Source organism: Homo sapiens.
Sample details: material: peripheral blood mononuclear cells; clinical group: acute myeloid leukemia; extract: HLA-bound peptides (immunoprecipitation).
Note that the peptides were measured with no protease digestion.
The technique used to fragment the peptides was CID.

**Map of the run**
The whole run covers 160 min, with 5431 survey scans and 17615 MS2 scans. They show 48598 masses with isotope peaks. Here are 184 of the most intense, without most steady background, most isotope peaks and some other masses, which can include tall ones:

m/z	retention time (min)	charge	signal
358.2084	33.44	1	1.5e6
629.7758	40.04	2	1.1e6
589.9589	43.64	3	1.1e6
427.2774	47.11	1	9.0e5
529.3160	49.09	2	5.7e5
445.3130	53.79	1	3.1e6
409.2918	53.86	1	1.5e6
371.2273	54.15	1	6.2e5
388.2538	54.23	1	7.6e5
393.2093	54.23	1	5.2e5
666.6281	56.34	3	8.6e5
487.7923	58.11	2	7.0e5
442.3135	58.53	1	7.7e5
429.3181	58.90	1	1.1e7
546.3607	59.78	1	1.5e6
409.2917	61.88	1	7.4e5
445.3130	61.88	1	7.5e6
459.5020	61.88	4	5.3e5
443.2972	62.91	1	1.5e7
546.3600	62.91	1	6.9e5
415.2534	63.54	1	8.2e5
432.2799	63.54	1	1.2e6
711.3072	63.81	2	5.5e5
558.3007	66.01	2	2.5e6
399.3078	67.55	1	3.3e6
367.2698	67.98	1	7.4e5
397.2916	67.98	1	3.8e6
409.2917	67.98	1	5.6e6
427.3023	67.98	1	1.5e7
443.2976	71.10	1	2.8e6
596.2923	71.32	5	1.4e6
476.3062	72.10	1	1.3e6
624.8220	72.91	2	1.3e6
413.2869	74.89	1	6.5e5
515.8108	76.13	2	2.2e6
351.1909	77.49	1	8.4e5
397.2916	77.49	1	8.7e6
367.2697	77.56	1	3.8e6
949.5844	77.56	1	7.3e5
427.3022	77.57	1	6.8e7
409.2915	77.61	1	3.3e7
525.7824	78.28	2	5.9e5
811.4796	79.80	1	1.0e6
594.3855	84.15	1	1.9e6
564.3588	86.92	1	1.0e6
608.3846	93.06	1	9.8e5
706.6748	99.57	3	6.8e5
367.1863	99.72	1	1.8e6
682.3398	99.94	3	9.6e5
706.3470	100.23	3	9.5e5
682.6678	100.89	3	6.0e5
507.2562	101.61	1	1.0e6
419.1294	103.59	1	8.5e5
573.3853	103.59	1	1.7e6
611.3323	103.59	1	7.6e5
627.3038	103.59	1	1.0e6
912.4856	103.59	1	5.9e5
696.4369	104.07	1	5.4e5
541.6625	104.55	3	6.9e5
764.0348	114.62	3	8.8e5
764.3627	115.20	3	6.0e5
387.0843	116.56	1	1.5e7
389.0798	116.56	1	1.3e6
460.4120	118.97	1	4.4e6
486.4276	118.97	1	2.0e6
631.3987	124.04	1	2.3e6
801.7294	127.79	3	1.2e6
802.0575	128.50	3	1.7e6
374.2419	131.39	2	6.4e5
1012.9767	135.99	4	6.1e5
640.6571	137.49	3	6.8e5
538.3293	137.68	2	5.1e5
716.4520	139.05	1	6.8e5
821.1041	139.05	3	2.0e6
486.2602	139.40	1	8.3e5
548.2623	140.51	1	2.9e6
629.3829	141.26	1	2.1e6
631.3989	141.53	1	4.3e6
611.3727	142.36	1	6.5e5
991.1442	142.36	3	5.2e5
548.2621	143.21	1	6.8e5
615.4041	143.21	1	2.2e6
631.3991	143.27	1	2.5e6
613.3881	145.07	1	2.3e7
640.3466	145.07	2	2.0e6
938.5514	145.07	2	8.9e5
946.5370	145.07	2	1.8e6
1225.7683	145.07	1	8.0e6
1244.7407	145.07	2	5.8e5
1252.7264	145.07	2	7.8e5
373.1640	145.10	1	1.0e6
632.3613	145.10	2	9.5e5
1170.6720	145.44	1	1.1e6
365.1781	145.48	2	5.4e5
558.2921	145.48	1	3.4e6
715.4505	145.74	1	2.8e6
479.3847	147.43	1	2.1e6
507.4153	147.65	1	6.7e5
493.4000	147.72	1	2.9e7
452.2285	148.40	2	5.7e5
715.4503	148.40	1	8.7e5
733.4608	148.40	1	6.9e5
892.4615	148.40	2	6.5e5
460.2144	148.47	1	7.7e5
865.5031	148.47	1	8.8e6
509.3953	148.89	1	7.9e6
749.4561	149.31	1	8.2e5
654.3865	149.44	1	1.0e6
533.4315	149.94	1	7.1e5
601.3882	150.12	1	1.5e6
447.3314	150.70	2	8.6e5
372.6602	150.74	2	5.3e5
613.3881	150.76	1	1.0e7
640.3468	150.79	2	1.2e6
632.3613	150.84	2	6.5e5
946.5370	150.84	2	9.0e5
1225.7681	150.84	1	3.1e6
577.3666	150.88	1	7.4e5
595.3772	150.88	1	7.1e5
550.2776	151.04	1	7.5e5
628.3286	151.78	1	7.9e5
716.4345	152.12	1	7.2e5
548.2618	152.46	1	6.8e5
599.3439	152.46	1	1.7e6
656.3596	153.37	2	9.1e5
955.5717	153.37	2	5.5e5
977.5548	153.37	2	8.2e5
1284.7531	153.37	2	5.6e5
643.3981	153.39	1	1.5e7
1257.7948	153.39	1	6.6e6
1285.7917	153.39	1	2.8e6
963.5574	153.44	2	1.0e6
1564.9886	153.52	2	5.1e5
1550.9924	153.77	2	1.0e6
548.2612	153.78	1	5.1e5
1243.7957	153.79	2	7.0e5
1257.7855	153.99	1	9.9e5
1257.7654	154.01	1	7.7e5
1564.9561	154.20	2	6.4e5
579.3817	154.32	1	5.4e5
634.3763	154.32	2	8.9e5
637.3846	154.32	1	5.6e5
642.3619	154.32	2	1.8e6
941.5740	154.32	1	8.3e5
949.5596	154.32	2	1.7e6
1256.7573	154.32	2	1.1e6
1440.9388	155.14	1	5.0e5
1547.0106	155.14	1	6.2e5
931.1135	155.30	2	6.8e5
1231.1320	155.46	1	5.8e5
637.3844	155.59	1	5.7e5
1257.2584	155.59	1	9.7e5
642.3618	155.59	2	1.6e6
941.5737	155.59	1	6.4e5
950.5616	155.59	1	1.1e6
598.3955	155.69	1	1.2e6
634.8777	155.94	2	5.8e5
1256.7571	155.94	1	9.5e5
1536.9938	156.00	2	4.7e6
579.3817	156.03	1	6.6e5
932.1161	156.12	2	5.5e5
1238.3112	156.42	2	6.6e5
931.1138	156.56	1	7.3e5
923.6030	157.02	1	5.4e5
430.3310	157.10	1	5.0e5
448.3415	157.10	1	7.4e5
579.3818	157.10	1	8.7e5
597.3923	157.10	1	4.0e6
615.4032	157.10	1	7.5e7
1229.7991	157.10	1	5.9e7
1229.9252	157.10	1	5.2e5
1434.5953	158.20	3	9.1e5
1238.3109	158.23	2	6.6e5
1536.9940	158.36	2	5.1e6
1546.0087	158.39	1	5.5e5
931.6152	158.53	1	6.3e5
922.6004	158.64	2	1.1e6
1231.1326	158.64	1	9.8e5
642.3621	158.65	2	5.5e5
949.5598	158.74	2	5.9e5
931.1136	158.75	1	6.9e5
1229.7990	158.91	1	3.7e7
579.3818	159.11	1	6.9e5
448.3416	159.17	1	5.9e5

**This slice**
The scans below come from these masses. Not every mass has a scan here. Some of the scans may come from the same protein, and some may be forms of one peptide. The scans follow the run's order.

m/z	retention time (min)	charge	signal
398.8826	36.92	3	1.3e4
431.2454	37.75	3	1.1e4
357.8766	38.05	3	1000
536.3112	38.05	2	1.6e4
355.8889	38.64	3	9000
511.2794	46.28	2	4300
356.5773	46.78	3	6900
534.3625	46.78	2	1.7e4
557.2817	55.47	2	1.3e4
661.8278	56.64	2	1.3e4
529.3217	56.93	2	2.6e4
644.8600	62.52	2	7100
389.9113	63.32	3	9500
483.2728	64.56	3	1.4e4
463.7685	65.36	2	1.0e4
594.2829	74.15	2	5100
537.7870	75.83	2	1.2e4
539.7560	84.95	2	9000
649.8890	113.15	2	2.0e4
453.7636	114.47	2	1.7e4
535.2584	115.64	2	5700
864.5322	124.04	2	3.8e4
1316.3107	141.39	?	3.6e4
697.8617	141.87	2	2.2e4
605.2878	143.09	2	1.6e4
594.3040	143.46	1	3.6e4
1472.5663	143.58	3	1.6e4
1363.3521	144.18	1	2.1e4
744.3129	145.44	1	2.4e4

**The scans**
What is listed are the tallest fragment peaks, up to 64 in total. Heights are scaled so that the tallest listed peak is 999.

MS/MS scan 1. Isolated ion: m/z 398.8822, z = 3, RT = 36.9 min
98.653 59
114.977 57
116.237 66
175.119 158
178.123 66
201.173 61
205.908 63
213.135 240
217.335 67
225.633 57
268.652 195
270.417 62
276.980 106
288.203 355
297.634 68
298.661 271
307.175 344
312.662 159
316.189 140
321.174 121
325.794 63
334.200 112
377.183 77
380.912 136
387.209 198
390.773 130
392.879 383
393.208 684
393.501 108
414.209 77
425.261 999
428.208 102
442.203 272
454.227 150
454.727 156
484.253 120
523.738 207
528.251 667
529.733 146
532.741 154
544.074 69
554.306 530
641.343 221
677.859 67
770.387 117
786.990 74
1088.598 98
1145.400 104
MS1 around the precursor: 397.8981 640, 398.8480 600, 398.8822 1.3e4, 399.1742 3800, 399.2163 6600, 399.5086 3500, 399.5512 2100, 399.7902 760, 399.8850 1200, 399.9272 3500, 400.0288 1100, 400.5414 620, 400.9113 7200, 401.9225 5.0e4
Proposed peptides:
1) ARGENLEHLR, 0.99
Peak labels: 175.119: y1+, 288.203: y2+, 425.261: y3+, 213.135: y3++, 554.306: y4+, 334.200: y5++, 484.253: y8++, 414.209: b4+, 528.251: b5+, 641.343: b6+, 321.174: b6++, 770.387: b7+, 454.227: b8++, 268.652: y4-H2O++, 312.662: b6-NH3++, 377.183: b7-NH3++, 392.879: precursor-H2O+++, 393.208: precursor-NH3+++, 454.727: b8++ isotope

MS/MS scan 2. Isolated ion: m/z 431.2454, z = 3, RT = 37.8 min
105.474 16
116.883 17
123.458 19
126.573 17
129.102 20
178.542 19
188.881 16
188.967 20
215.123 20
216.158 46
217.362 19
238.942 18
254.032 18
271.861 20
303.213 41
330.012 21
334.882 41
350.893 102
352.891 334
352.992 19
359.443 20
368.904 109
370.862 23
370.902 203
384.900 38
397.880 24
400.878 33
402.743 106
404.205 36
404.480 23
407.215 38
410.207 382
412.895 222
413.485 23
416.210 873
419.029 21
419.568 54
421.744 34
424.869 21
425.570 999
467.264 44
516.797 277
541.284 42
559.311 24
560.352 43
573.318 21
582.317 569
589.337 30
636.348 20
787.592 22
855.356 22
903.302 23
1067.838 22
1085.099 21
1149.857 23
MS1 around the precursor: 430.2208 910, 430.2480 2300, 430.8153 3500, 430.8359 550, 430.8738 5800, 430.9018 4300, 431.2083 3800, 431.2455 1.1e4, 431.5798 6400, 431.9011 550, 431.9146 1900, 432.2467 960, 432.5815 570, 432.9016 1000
Proposed peptides:
1) KMVEMLEKKR, 0.99
Peak labels: 303.213: y2+, 216.158: y3++, 560.352: y4+, 402.743: y6++, 467.264: y7++, 516.797: y8++, 582.317: y9++, 559.311: b9++, 573.318: y9-H2O++, 425.570: precursor-NH3+++

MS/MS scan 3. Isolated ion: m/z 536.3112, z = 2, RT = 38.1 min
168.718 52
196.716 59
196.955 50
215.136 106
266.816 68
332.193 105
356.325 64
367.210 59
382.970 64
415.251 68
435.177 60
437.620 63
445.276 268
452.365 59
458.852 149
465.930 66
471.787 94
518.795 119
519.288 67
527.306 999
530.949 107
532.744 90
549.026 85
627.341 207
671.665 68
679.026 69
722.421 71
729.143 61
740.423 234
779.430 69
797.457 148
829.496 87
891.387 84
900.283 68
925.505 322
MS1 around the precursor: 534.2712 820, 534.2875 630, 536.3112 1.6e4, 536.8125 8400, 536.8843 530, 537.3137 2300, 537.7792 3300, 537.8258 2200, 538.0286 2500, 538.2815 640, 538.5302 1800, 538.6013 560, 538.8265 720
Proposed peptides:
1) EIVREIGQK, 0.99
Peak labels: 332.193: y3+, 445.276: y4+, 829.496: y7+, 415.251: y7++, 471.787: y8++, 627.341: b5+, 740.423: b6+, 797.457: b7+, 925.505: b8+, 722.421: b6-H2O+, 779.430: b7-H2O+, 215.136: a2+, 527.306: precursor-H2O++

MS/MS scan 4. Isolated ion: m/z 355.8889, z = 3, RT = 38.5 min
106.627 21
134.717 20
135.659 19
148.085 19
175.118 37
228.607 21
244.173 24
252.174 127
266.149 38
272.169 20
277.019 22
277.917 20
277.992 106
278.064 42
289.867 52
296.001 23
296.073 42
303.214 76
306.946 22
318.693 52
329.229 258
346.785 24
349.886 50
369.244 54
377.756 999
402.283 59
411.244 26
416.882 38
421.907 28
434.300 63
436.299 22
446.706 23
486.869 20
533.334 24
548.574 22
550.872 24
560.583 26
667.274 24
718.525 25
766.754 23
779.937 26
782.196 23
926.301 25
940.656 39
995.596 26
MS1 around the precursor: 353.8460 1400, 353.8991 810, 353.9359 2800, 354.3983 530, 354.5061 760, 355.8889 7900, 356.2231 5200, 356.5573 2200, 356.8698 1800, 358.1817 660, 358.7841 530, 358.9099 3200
Proposed peptides:
1) DPVPVRVRK, 0.95
Peak labels: 303.214: y2+, 402.283: y3+, 329.229: y5++, 377.756: y6++, 252.174: y6+++, 369.244: y6-NH3++, 349.886: precursor-H2O+++, 533.334: precursor++

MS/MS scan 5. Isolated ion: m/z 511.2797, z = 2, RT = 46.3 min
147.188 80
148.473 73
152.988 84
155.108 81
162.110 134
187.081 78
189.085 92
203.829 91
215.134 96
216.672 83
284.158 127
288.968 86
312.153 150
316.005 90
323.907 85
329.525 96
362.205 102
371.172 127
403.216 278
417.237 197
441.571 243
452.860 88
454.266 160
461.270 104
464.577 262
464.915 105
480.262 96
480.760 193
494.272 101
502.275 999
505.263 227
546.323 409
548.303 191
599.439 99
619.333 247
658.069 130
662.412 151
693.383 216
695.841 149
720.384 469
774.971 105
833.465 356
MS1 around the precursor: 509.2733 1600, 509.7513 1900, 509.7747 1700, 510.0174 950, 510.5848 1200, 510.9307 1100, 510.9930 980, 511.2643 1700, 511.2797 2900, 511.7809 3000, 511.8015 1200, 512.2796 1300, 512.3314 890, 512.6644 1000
Proposed peptides:
1) TSLTASVTNK, 0.99
Peak labels: 362.205: y3+, 461.270: y4+, 548.303: y5+, 619.333: y6+, 720.384: y7+, 833.465: y8+, 417.237: y8++, 189.085: b2+, 403.216: b4+, 284.158: b3-H2O+, 502.275: precursor-H2O++

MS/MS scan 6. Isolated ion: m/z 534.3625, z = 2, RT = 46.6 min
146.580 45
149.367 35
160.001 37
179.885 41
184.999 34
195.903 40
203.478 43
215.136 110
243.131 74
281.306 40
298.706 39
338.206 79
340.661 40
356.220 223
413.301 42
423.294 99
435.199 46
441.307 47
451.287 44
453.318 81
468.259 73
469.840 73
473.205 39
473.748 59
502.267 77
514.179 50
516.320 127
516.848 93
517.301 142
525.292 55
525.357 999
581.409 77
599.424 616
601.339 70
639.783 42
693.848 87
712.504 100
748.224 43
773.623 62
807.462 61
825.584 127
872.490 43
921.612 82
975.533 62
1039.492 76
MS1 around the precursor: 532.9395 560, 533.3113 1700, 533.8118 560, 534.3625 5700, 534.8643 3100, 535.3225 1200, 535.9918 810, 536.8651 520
Proposed peptides:
1) ELLIPVKKK, 0.99
Peak labels: 599.424: y5+, 712.504: y6+, 825.584: y7+, 413.301: y7++, 469.840: y8++, 243.131: b2+, 356.220: b3+, 921.612: b8+, 338.206: b3-H2O+, 451.287: b4-H2O+, 215.136: a2+, 525.357: precursor-H2O++, 423.294: internal-LIPV, 453.318: internal-PVKK

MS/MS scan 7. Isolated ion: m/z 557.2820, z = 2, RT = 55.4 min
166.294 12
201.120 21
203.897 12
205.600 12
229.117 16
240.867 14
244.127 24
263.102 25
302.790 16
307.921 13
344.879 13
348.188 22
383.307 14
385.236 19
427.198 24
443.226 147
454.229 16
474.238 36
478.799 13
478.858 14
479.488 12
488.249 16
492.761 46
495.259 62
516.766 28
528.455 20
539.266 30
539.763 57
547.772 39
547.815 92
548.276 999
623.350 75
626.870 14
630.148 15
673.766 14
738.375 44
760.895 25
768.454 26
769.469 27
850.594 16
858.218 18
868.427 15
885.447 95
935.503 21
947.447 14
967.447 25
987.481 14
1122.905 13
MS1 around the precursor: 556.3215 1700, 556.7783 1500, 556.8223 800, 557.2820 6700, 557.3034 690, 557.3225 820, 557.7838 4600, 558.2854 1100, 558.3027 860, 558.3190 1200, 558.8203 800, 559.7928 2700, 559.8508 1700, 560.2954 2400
Proposed peptides:
1) EVFDKFSNK, 0.99
Peak labels: 348.188: y3+, 495.259: y4+, 623.350: y5+, 738.375: y6+, 885.447: y7+, 443.226: y7++, 492.761: y8++, 229.117: b2+, 967.447: b8+, 244.127: y2-NH3+, 868.427: y7-NH3+, 201.120: a2+, 548.276: precursor-H2O++, 263.102: internal-FD

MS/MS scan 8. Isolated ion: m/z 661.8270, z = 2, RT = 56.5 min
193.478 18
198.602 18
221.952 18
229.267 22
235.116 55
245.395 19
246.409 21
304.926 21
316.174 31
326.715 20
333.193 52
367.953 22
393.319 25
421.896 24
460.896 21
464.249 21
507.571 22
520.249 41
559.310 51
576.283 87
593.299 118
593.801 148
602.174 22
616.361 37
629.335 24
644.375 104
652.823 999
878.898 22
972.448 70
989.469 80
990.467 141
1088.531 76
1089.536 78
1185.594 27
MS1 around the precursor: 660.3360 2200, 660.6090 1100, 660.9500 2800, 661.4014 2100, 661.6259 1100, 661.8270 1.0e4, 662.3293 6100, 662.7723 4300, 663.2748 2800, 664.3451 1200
Proposed peptides:
1) HPVADSSPAGAKW, 0.99
Peak labels: 333.193: y2+, 629.335: y6+, 989.469: y10+, 1088.531: y11+, 1185.594: y12+, 593.299: y12++, 235.116: b2+, 520.249: b5+, 990.467: b11+, 316.174: b3-H2O+, 972.448: b11-H2O+, 652.823: precursor-H2O++, 593.801: y12++ isotope, 1089.536: y11+ isotope

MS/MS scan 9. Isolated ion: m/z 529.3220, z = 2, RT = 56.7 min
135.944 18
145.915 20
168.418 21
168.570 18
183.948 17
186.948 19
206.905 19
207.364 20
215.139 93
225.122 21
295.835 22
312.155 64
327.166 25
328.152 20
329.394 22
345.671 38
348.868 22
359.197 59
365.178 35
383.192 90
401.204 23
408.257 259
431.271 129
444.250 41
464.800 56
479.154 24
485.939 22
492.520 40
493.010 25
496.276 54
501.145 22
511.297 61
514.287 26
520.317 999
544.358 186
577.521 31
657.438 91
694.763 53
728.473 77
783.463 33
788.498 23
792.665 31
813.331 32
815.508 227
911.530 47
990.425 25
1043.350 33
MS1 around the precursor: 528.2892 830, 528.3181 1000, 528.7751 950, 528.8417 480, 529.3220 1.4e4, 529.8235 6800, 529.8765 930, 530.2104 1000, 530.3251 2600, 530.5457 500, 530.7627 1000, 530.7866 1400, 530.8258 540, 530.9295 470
Proposed peptides:
1) EISALIRQK, 0.99
Peak labels: 431.271: y3+, 544.358: y4+, 657.438: y5+, 728.473: y6+, 815.508: y7+, 408.257: y7++, 464.800: y8++, 401.204: b4+, 514.287: b5+, 783.463: b7+, 911.530: b8+, 225.122: b2-H2O+, 312.155: b3-H2O+, 383.192: b4-H2O+, 496.276: b5-H2O+, 215.139: a2+, 520.317: precursor-H2O++

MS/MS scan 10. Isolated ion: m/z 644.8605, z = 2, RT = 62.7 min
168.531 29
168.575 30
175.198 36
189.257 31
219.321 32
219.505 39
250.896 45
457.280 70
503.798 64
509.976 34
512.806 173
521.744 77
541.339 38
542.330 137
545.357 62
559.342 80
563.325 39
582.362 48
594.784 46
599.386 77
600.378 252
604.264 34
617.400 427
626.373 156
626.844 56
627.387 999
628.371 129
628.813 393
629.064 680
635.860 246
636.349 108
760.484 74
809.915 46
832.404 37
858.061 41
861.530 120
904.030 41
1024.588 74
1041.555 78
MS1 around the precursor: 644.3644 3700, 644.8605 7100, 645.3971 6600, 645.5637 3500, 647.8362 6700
Proposed peptides:
1) YTYTSKALITK, 0.99
Peak labels: 545.357: y5+, 760.484: y7+, 861.530: y8+, 1024.588: y9+, 512.806: y9++, 563.325: y10++, 1041.555: b9+, 503.798: y9-H2O++, 635.860: precursor-H2O++, 636.349: precursor-NH3++

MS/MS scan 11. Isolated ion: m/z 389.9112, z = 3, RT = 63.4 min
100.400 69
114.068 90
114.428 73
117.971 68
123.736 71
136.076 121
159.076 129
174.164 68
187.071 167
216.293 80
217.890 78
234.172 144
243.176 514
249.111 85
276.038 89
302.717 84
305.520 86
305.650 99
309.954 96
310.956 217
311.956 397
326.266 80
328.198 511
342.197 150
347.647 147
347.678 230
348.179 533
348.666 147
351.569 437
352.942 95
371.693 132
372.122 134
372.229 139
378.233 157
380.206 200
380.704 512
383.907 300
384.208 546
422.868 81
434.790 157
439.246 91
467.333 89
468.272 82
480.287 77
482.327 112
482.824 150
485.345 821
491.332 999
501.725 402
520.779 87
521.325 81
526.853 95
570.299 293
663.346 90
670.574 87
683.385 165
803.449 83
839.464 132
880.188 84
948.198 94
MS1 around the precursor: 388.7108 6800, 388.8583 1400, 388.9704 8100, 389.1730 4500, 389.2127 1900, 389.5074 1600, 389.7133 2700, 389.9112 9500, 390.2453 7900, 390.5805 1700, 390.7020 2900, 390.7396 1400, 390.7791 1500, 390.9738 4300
Proposed peptides:
1) DAIRGGLPKLK, 0.99
Peak labels: 485.345: y4+, 243.176: y4++, 434.790: y8++, 491.332: y9++, 526.853: y10++, 351.569: y10+++, 187.071: b2+, 570.299: b6+, 683.385: b7+, 342.197: b7++, 467.333: y4-H2O+, 482.824: y9-NH3++, 159.076: a2+, 383.907: precursor-H2O+++

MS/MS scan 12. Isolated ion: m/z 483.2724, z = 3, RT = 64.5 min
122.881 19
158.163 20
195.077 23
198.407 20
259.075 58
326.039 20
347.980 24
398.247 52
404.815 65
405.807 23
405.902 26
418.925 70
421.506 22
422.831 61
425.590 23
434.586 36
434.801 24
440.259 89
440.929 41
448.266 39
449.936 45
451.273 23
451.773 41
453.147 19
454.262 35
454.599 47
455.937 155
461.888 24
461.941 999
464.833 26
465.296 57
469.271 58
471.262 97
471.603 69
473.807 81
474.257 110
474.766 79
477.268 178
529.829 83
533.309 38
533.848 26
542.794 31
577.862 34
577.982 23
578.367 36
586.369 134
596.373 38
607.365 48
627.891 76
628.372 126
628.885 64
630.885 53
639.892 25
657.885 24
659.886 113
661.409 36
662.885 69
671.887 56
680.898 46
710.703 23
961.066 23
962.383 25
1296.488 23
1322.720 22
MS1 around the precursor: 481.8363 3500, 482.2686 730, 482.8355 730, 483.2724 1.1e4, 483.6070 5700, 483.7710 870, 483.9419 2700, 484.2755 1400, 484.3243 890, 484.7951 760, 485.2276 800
Proposed peptides:
1) (ac)-SM(ox)LRLQKRLASS, 0.99
Peak labels: 533.309: y5+, 661.409: y6+, 451.773: y8++, 529.829: y9++, 586.369: y10++, 659.886: y11++, 440.259: y11+++, 628.372: b10++, 671.887: b11++, 577.862: y10-NH3++, 627.891: y11-CH4SO++, 259.075: b2-H2O+, 662.885: b11-H2O++, 461.941: precursor-CH4SO+++, 477.268: precursor-H2O+++, 578.367: y10-NH3++ isotope

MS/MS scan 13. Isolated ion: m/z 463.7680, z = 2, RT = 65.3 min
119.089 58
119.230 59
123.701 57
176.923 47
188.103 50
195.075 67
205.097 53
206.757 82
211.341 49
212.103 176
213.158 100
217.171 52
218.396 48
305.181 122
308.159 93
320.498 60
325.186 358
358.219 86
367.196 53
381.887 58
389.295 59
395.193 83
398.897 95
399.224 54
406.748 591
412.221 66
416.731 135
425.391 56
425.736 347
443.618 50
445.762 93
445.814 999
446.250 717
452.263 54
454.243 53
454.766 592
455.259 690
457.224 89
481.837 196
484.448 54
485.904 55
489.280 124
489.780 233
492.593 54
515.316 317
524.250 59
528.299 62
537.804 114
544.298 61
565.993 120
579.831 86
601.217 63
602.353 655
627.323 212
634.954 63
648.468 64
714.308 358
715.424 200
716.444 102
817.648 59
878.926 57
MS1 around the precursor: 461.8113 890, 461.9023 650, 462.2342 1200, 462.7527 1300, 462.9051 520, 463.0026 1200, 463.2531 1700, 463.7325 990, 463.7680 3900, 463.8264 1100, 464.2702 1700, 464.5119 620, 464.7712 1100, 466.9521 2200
Proposed peptides:
1) NPLSPLSAK, 0.98
Peak labels: 305.181: y3+, 515.316: y5+, 602.353: y6+, 715.424: y7+, 358.219: y7++, 406.748: y8++, 212.103: b2+, 325.186: b3+, 412.221: b4+, 195.075: b2-NH3+, 308.159: b3-NH3+, 395.193: b4-NH3+, 454.766: precursor-H2O++, 455.259: precursor-NH3++

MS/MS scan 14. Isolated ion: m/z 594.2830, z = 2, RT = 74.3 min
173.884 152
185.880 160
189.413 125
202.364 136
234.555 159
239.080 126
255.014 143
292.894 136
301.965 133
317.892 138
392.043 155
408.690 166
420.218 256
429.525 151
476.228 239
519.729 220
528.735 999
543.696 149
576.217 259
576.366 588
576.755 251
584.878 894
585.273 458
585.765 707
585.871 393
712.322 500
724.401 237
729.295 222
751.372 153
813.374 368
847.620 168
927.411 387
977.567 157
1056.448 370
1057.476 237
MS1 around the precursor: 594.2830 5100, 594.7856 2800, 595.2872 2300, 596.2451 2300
Proposed peptides:
1) KYQEYTNEL, 0.90
Peak labels: 476.228: y4+, 420.218: b3+, 712.322: b5+, 813.374: b6+, 927.411: b7+, 1056.448: b8+, 528.735: b8++, 519.729: b8-H2O++, 585.273: precursor-H2O++, 585.765: precursor-NH3++

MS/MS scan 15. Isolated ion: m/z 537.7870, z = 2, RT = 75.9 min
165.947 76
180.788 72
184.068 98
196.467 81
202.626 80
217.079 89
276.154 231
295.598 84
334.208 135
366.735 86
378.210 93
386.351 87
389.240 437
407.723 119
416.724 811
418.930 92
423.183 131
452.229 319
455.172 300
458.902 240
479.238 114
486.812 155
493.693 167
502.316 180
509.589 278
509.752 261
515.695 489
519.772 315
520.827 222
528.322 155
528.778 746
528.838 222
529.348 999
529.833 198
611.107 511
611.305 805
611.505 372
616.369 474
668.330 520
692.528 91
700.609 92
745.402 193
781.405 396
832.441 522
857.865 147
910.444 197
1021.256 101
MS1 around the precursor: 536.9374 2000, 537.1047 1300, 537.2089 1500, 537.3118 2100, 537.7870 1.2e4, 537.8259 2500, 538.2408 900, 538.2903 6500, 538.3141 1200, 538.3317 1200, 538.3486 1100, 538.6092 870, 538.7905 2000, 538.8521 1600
Proposed peptides:
1) EISENILEK, 0.99
Peak labels: 276.154: y2+, 389.240: y3+, 502.316: y4+, 616.369: y5+, 745.402: y6+, 832.441: y7+, 416.724: y7++, 407.723: y7-H2O++, 668.330: b6-H2O+, 781.405: b7-H2O+, 910.444: b8-H2O+, 528.778: precursor-H2O++

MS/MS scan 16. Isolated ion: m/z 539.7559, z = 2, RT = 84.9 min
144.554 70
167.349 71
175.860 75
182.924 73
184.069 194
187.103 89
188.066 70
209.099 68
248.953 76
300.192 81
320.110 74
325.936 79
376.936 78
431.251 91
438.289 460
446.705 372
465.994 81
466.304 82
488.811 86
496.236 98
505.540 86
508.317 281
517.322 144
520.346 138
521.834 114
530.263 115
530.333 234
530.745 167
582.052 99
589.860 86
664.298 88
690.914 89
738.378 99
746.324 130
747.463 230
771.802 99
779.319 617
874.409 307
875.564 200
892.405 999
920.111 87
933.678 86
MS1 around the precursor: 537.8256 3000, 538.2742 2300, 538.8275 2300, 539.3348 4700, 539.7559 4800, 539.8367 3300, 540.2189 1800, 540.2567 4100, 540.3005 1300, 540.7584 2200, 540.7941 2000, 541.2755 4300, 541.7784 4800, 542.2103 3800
Proposed peptides:
1) SVIDSDEKW, 0.99
Peak labels: 664.298: y5+, 779.319: y6+, 892.405: y7+, 446.705: y7++, 496.236: y8++, 300.192: b3+, 746.324: b7+, 874.409: b8+, 530.745: precursor-H2O++

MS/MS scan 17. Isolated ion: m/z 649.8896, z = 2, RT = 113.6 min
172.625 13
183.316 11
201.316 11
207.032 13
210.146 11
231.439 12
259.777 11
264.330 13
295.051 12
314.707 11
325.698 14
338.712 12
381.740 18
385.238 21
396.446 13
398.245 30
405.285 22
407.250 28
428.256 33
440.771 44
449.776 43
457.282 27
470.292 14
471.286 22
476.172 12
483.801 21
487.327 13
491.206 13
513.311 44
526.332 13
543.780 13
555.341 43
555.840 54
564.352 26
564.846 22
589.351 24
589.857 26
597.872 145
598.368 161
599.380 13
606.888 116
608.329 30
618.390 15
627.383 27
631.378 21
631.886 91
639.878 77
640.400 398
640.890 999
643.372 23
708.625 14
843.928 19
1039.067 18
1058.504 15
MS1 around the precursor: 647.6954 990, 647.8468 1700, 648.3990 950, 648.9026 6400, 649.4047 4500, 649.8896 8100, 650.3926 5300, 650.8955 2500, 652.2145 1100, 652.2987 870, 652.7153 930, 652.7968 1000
Proposed peptides: unknown

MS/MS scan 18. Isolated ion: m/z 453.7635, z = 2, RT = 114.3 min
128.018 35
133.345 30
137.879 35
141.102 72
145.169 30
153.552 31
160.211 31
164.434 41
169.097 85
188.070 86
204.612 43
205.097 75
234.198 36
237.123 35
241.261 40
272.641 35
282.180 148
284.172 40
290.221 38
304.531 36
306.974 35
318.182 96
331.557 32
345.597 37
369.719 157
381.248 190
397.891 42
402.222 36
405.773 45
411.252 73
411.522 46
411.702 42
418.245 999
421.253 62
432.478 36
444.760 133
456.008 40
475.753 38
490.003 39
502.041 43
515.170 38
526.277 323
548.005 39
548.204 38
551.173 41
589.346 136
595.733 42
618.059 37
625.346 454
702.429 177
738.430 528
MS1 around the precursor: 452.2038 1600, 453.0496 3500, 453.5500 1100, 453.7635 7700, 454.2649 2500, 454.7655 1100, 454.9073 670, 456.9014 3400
Proposed peptides:
1) APIVAHLW, 0.99
Peak labels: 205.097: y1+, 318.182: y2+, 526.277: y4+, 625.346: y5+, 738.430: y6+, 369.719: y6++, 418.245: y7++, 169.097: b2+, 282.180: b3+, 381.248: b4+, 589.346: b6+, 702.429: b7+, 141.102: a2+, 444.760: precursor-H2O++, 421.253: internal-IVAH

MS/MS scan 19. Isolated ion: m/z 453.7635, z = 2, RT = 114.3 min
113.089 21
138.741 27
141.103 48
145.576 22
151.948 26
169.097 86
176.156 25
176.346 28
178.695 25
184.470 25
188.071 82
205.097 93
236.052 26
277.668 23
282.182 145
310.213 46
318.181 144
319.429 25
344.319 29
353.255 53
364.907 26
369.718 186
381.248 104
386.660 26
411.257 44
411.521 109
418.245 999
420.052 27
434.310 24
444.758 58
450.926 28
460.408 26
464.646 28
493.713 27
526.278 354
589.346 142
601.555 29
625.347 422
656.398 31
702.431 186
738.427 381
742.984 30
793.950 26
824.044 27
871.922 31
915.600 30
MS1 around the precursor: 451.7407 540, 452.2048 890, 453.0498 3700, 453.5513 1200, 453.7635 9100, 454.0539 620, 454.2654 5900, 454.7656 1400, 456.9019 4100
The same precursor as scan 18 and at about the same time. Recurring here: that scan's b7+, y1+, y2+, y4+, y5+, y6+, y6++ and y7++.
Proposed peptides:
1) APIVAHLW, 0.98
Peak labels: 205.097: y1+, 318.181: y2+, 526.278: y4+, 625.347: y5+, 738.427: y6+, 369.718: y6++, 418.245: y7++, 169.097: b2+, 282.182: b3+, 381.248: b4+, 589.346: b6+, 702.431: b7+, 141.103: a2+, 353.255: a4+, 444.758: precursor-H2O++, 310.213: internal-PIV

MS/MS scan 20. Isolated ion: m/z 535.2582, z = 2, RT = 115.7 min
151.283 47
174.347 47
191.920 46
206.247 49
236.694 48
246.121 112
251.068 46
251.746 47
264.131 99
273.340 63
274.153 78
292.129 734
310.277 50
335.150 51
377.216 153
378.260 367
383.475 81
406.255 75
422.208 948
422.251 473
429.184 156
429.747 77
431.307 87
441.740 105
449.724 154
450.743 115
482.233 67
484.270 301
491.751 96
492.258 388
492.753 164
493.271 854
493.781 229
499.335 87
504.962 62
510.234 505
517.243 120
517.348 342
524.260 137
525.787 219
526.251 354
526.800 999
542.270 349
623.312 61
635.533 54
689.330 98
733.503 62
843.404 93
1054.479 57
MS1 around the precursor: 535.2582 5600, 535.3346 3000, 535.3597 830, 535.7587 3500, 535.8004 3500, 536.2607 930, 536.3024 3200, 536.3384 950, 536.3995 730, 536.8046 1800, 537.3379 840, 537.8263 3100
Proposed peptides:
1) EPPGFLHSW, 0.95
Peak labels: 292.129: y2+, 429.184: y3+, 542.270: y4+, 689.330: y5+, 843.404: y7+, 422.208: y7++, 524.260: y4-H2O+, 510.234: b5-H2O+, 623.312: b6-H2O+, 526.251: precursor-H2O++

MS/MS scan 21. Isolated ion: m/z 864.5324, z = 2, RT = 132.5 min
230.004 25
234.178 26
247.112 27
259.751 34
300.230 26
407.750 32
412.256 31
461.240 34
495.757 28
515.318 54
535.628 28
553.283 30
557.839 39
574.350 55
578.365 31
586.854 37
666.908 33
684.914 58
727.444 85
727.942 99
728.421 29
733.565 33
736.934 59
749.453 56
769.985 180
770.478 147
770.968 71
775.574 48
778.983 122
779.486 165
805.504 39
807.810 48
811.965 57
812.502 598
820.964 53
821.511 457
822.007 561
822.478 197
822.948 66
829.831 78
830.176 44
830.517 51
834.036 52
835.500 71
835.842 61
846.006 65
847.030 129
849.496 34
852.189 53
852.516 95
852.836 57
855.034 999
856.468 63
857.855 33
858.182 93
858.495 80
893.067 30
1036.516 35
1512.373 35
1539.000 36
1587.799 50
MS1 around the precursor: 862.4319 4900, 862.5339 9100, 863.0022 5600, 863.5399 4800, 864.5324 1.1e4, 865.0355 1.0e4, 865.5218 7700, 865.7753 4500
Proposed peptides: unassigned

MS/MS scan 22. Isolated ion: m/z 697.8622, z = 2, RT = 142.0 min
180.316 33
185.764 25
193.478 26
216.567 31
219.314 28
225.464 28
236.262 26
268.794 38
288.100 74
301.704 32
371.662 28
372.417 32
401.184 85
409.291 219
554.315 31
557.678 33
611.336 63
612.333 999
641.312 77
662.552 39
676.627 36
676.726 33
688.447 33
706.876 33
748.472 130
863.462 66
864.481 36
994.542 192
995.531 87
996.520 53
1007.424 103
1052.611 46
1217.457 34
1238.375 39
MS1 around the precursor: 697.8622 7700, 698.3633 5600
Proposed peptides:
1) (ac)-MNIMDFNVKKL, 0.99
Peak labels: 748.472: y6+, 994.542: y8+, 554.315: y9++, 611.336: y10++, 288.100: b2+, 401.184: b3+, 1007.424: b8+

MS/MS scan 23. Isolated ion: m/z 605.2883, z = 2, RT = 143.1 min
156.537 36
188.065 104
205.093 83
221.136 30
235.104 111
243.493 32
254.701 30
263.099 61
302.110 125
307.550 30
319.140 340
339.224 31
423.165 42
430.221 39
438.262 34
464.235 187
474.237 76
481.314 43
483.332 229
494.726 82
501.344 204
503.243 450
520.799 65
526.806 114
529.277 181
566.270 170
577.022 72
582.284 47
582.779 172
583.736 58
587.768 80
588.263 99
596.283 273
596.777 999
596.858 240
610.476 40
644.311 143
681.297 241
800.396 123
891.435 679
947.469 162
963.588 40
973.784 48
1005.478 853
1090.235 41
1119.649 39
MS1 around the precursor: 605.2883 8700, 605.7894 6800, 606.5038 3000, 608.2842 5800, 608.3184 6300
Proposed peptides:
1) DFFRDPLNW, 0.99
Peak labels: 319.140: y2+, 529.277: y4+, 644.311: y5+, 800.396: y6+, 947.469: y7+, 474.237: y7++, 263.099: b2+, 566.270: b4+, 681.297: b5+, 891.435: b7+, 1005.478: b8+, 503.243: b8++, 302.110: y2-NH3+, 494.726: b8-NH3++, 235.104: a2+, 596.283: precursor-H2O++, 596.777: precursor-NH3++

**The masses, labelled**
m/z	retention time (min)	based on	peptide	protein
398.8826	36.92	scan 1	ARGENLEHLR	VAMP8
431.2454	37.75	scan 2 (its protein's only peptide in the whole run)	KMVEMLEKKR	PAK1IP1 (rests on one peptide)
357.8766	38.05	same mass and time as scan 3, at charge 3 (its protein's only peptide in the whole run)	EIVREIGQK	NCAPD2 (rests on one peptide)
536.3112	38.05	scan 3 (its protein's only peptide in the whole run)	EIVREIGQK	NCAPD2 (rests on one peptide)
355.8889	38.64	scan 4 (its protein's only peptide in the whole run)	DPVPVRVRK	SPOCD1 (rests on one peptide)
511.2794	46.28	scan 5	TSLTASVTNK	NUP210
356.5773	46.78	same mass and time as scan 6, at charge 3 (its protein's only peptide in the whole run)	ELLIPVKKK	PDIK1L (rests on one peptide)
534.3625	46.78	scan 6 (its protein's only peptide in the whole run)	ELLIPVKKK	PDIK1L (rests on one peptide)
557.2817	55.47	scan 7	EVFDKFSNK	NUP210
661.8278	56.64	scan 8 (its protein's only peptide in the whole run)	HPVADSSPAGAKW	BACC1 (rests on one peptide)
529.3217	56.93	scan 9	EISALIRQK	SCAF11
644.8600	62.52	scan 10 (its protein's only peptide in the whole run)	YTYTSKALITK	KLHL6 (rests on one peptide)
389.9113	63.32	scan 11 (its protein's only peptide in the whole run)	DAIRGGLPKLK	RANGAP1 (rests on one peptide)
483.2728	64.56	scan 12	(ac)-SM(ox)LRLQKRLASS	RPL19
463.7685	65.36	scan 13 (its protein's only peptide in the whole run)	NPLSPLSAK	PHRF1 (rests on one peptide)
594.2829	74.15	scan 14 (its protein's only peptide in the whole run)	KYQEYTNEL	TBK1 (rests on one peptide)
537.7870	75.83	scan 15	EISENILEK	SCAF11
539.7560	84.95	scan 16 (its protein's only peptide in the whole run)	SVIDSDEKW	MTF2 (rests on one peptide)
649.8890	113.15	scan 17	unknown	-
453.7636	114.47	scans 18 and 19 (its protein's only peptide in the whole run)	APIVAHLW	CPT1A (rests on one peptide)
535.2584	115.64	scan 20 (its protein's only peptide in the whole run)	EPPGFLHSW	SSBP2 (or a close relative) (rests on one peptide)
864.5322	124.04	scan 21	unknown	-
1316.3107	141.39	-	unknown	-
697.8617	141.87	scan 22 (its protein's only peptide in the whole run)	(ac)-MNIMDFNVKKL	SH3GLB1 (rests on one peptide)
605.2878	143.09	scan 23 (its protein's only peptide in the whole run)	DFFRDPLNW	ELP5 (rests on one peptide)
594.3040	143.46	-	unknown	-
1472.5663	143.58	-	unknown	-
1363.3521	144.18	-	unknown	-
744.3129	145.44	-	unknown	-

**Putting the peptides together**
- Scans 5 and 7: 2 peptides of Nuclear pore membrane glycoprotein 210 (NUP210, Q8TEM1). These scans cover residues 371-379 and 1054-1063 of its 1887 residues.
- Scans 9 and 15: 2 peptides of Protein SCAF11 (SCAF11, Q99590). These scans cover residues 219-227 and 510-518 of its 1463 residues.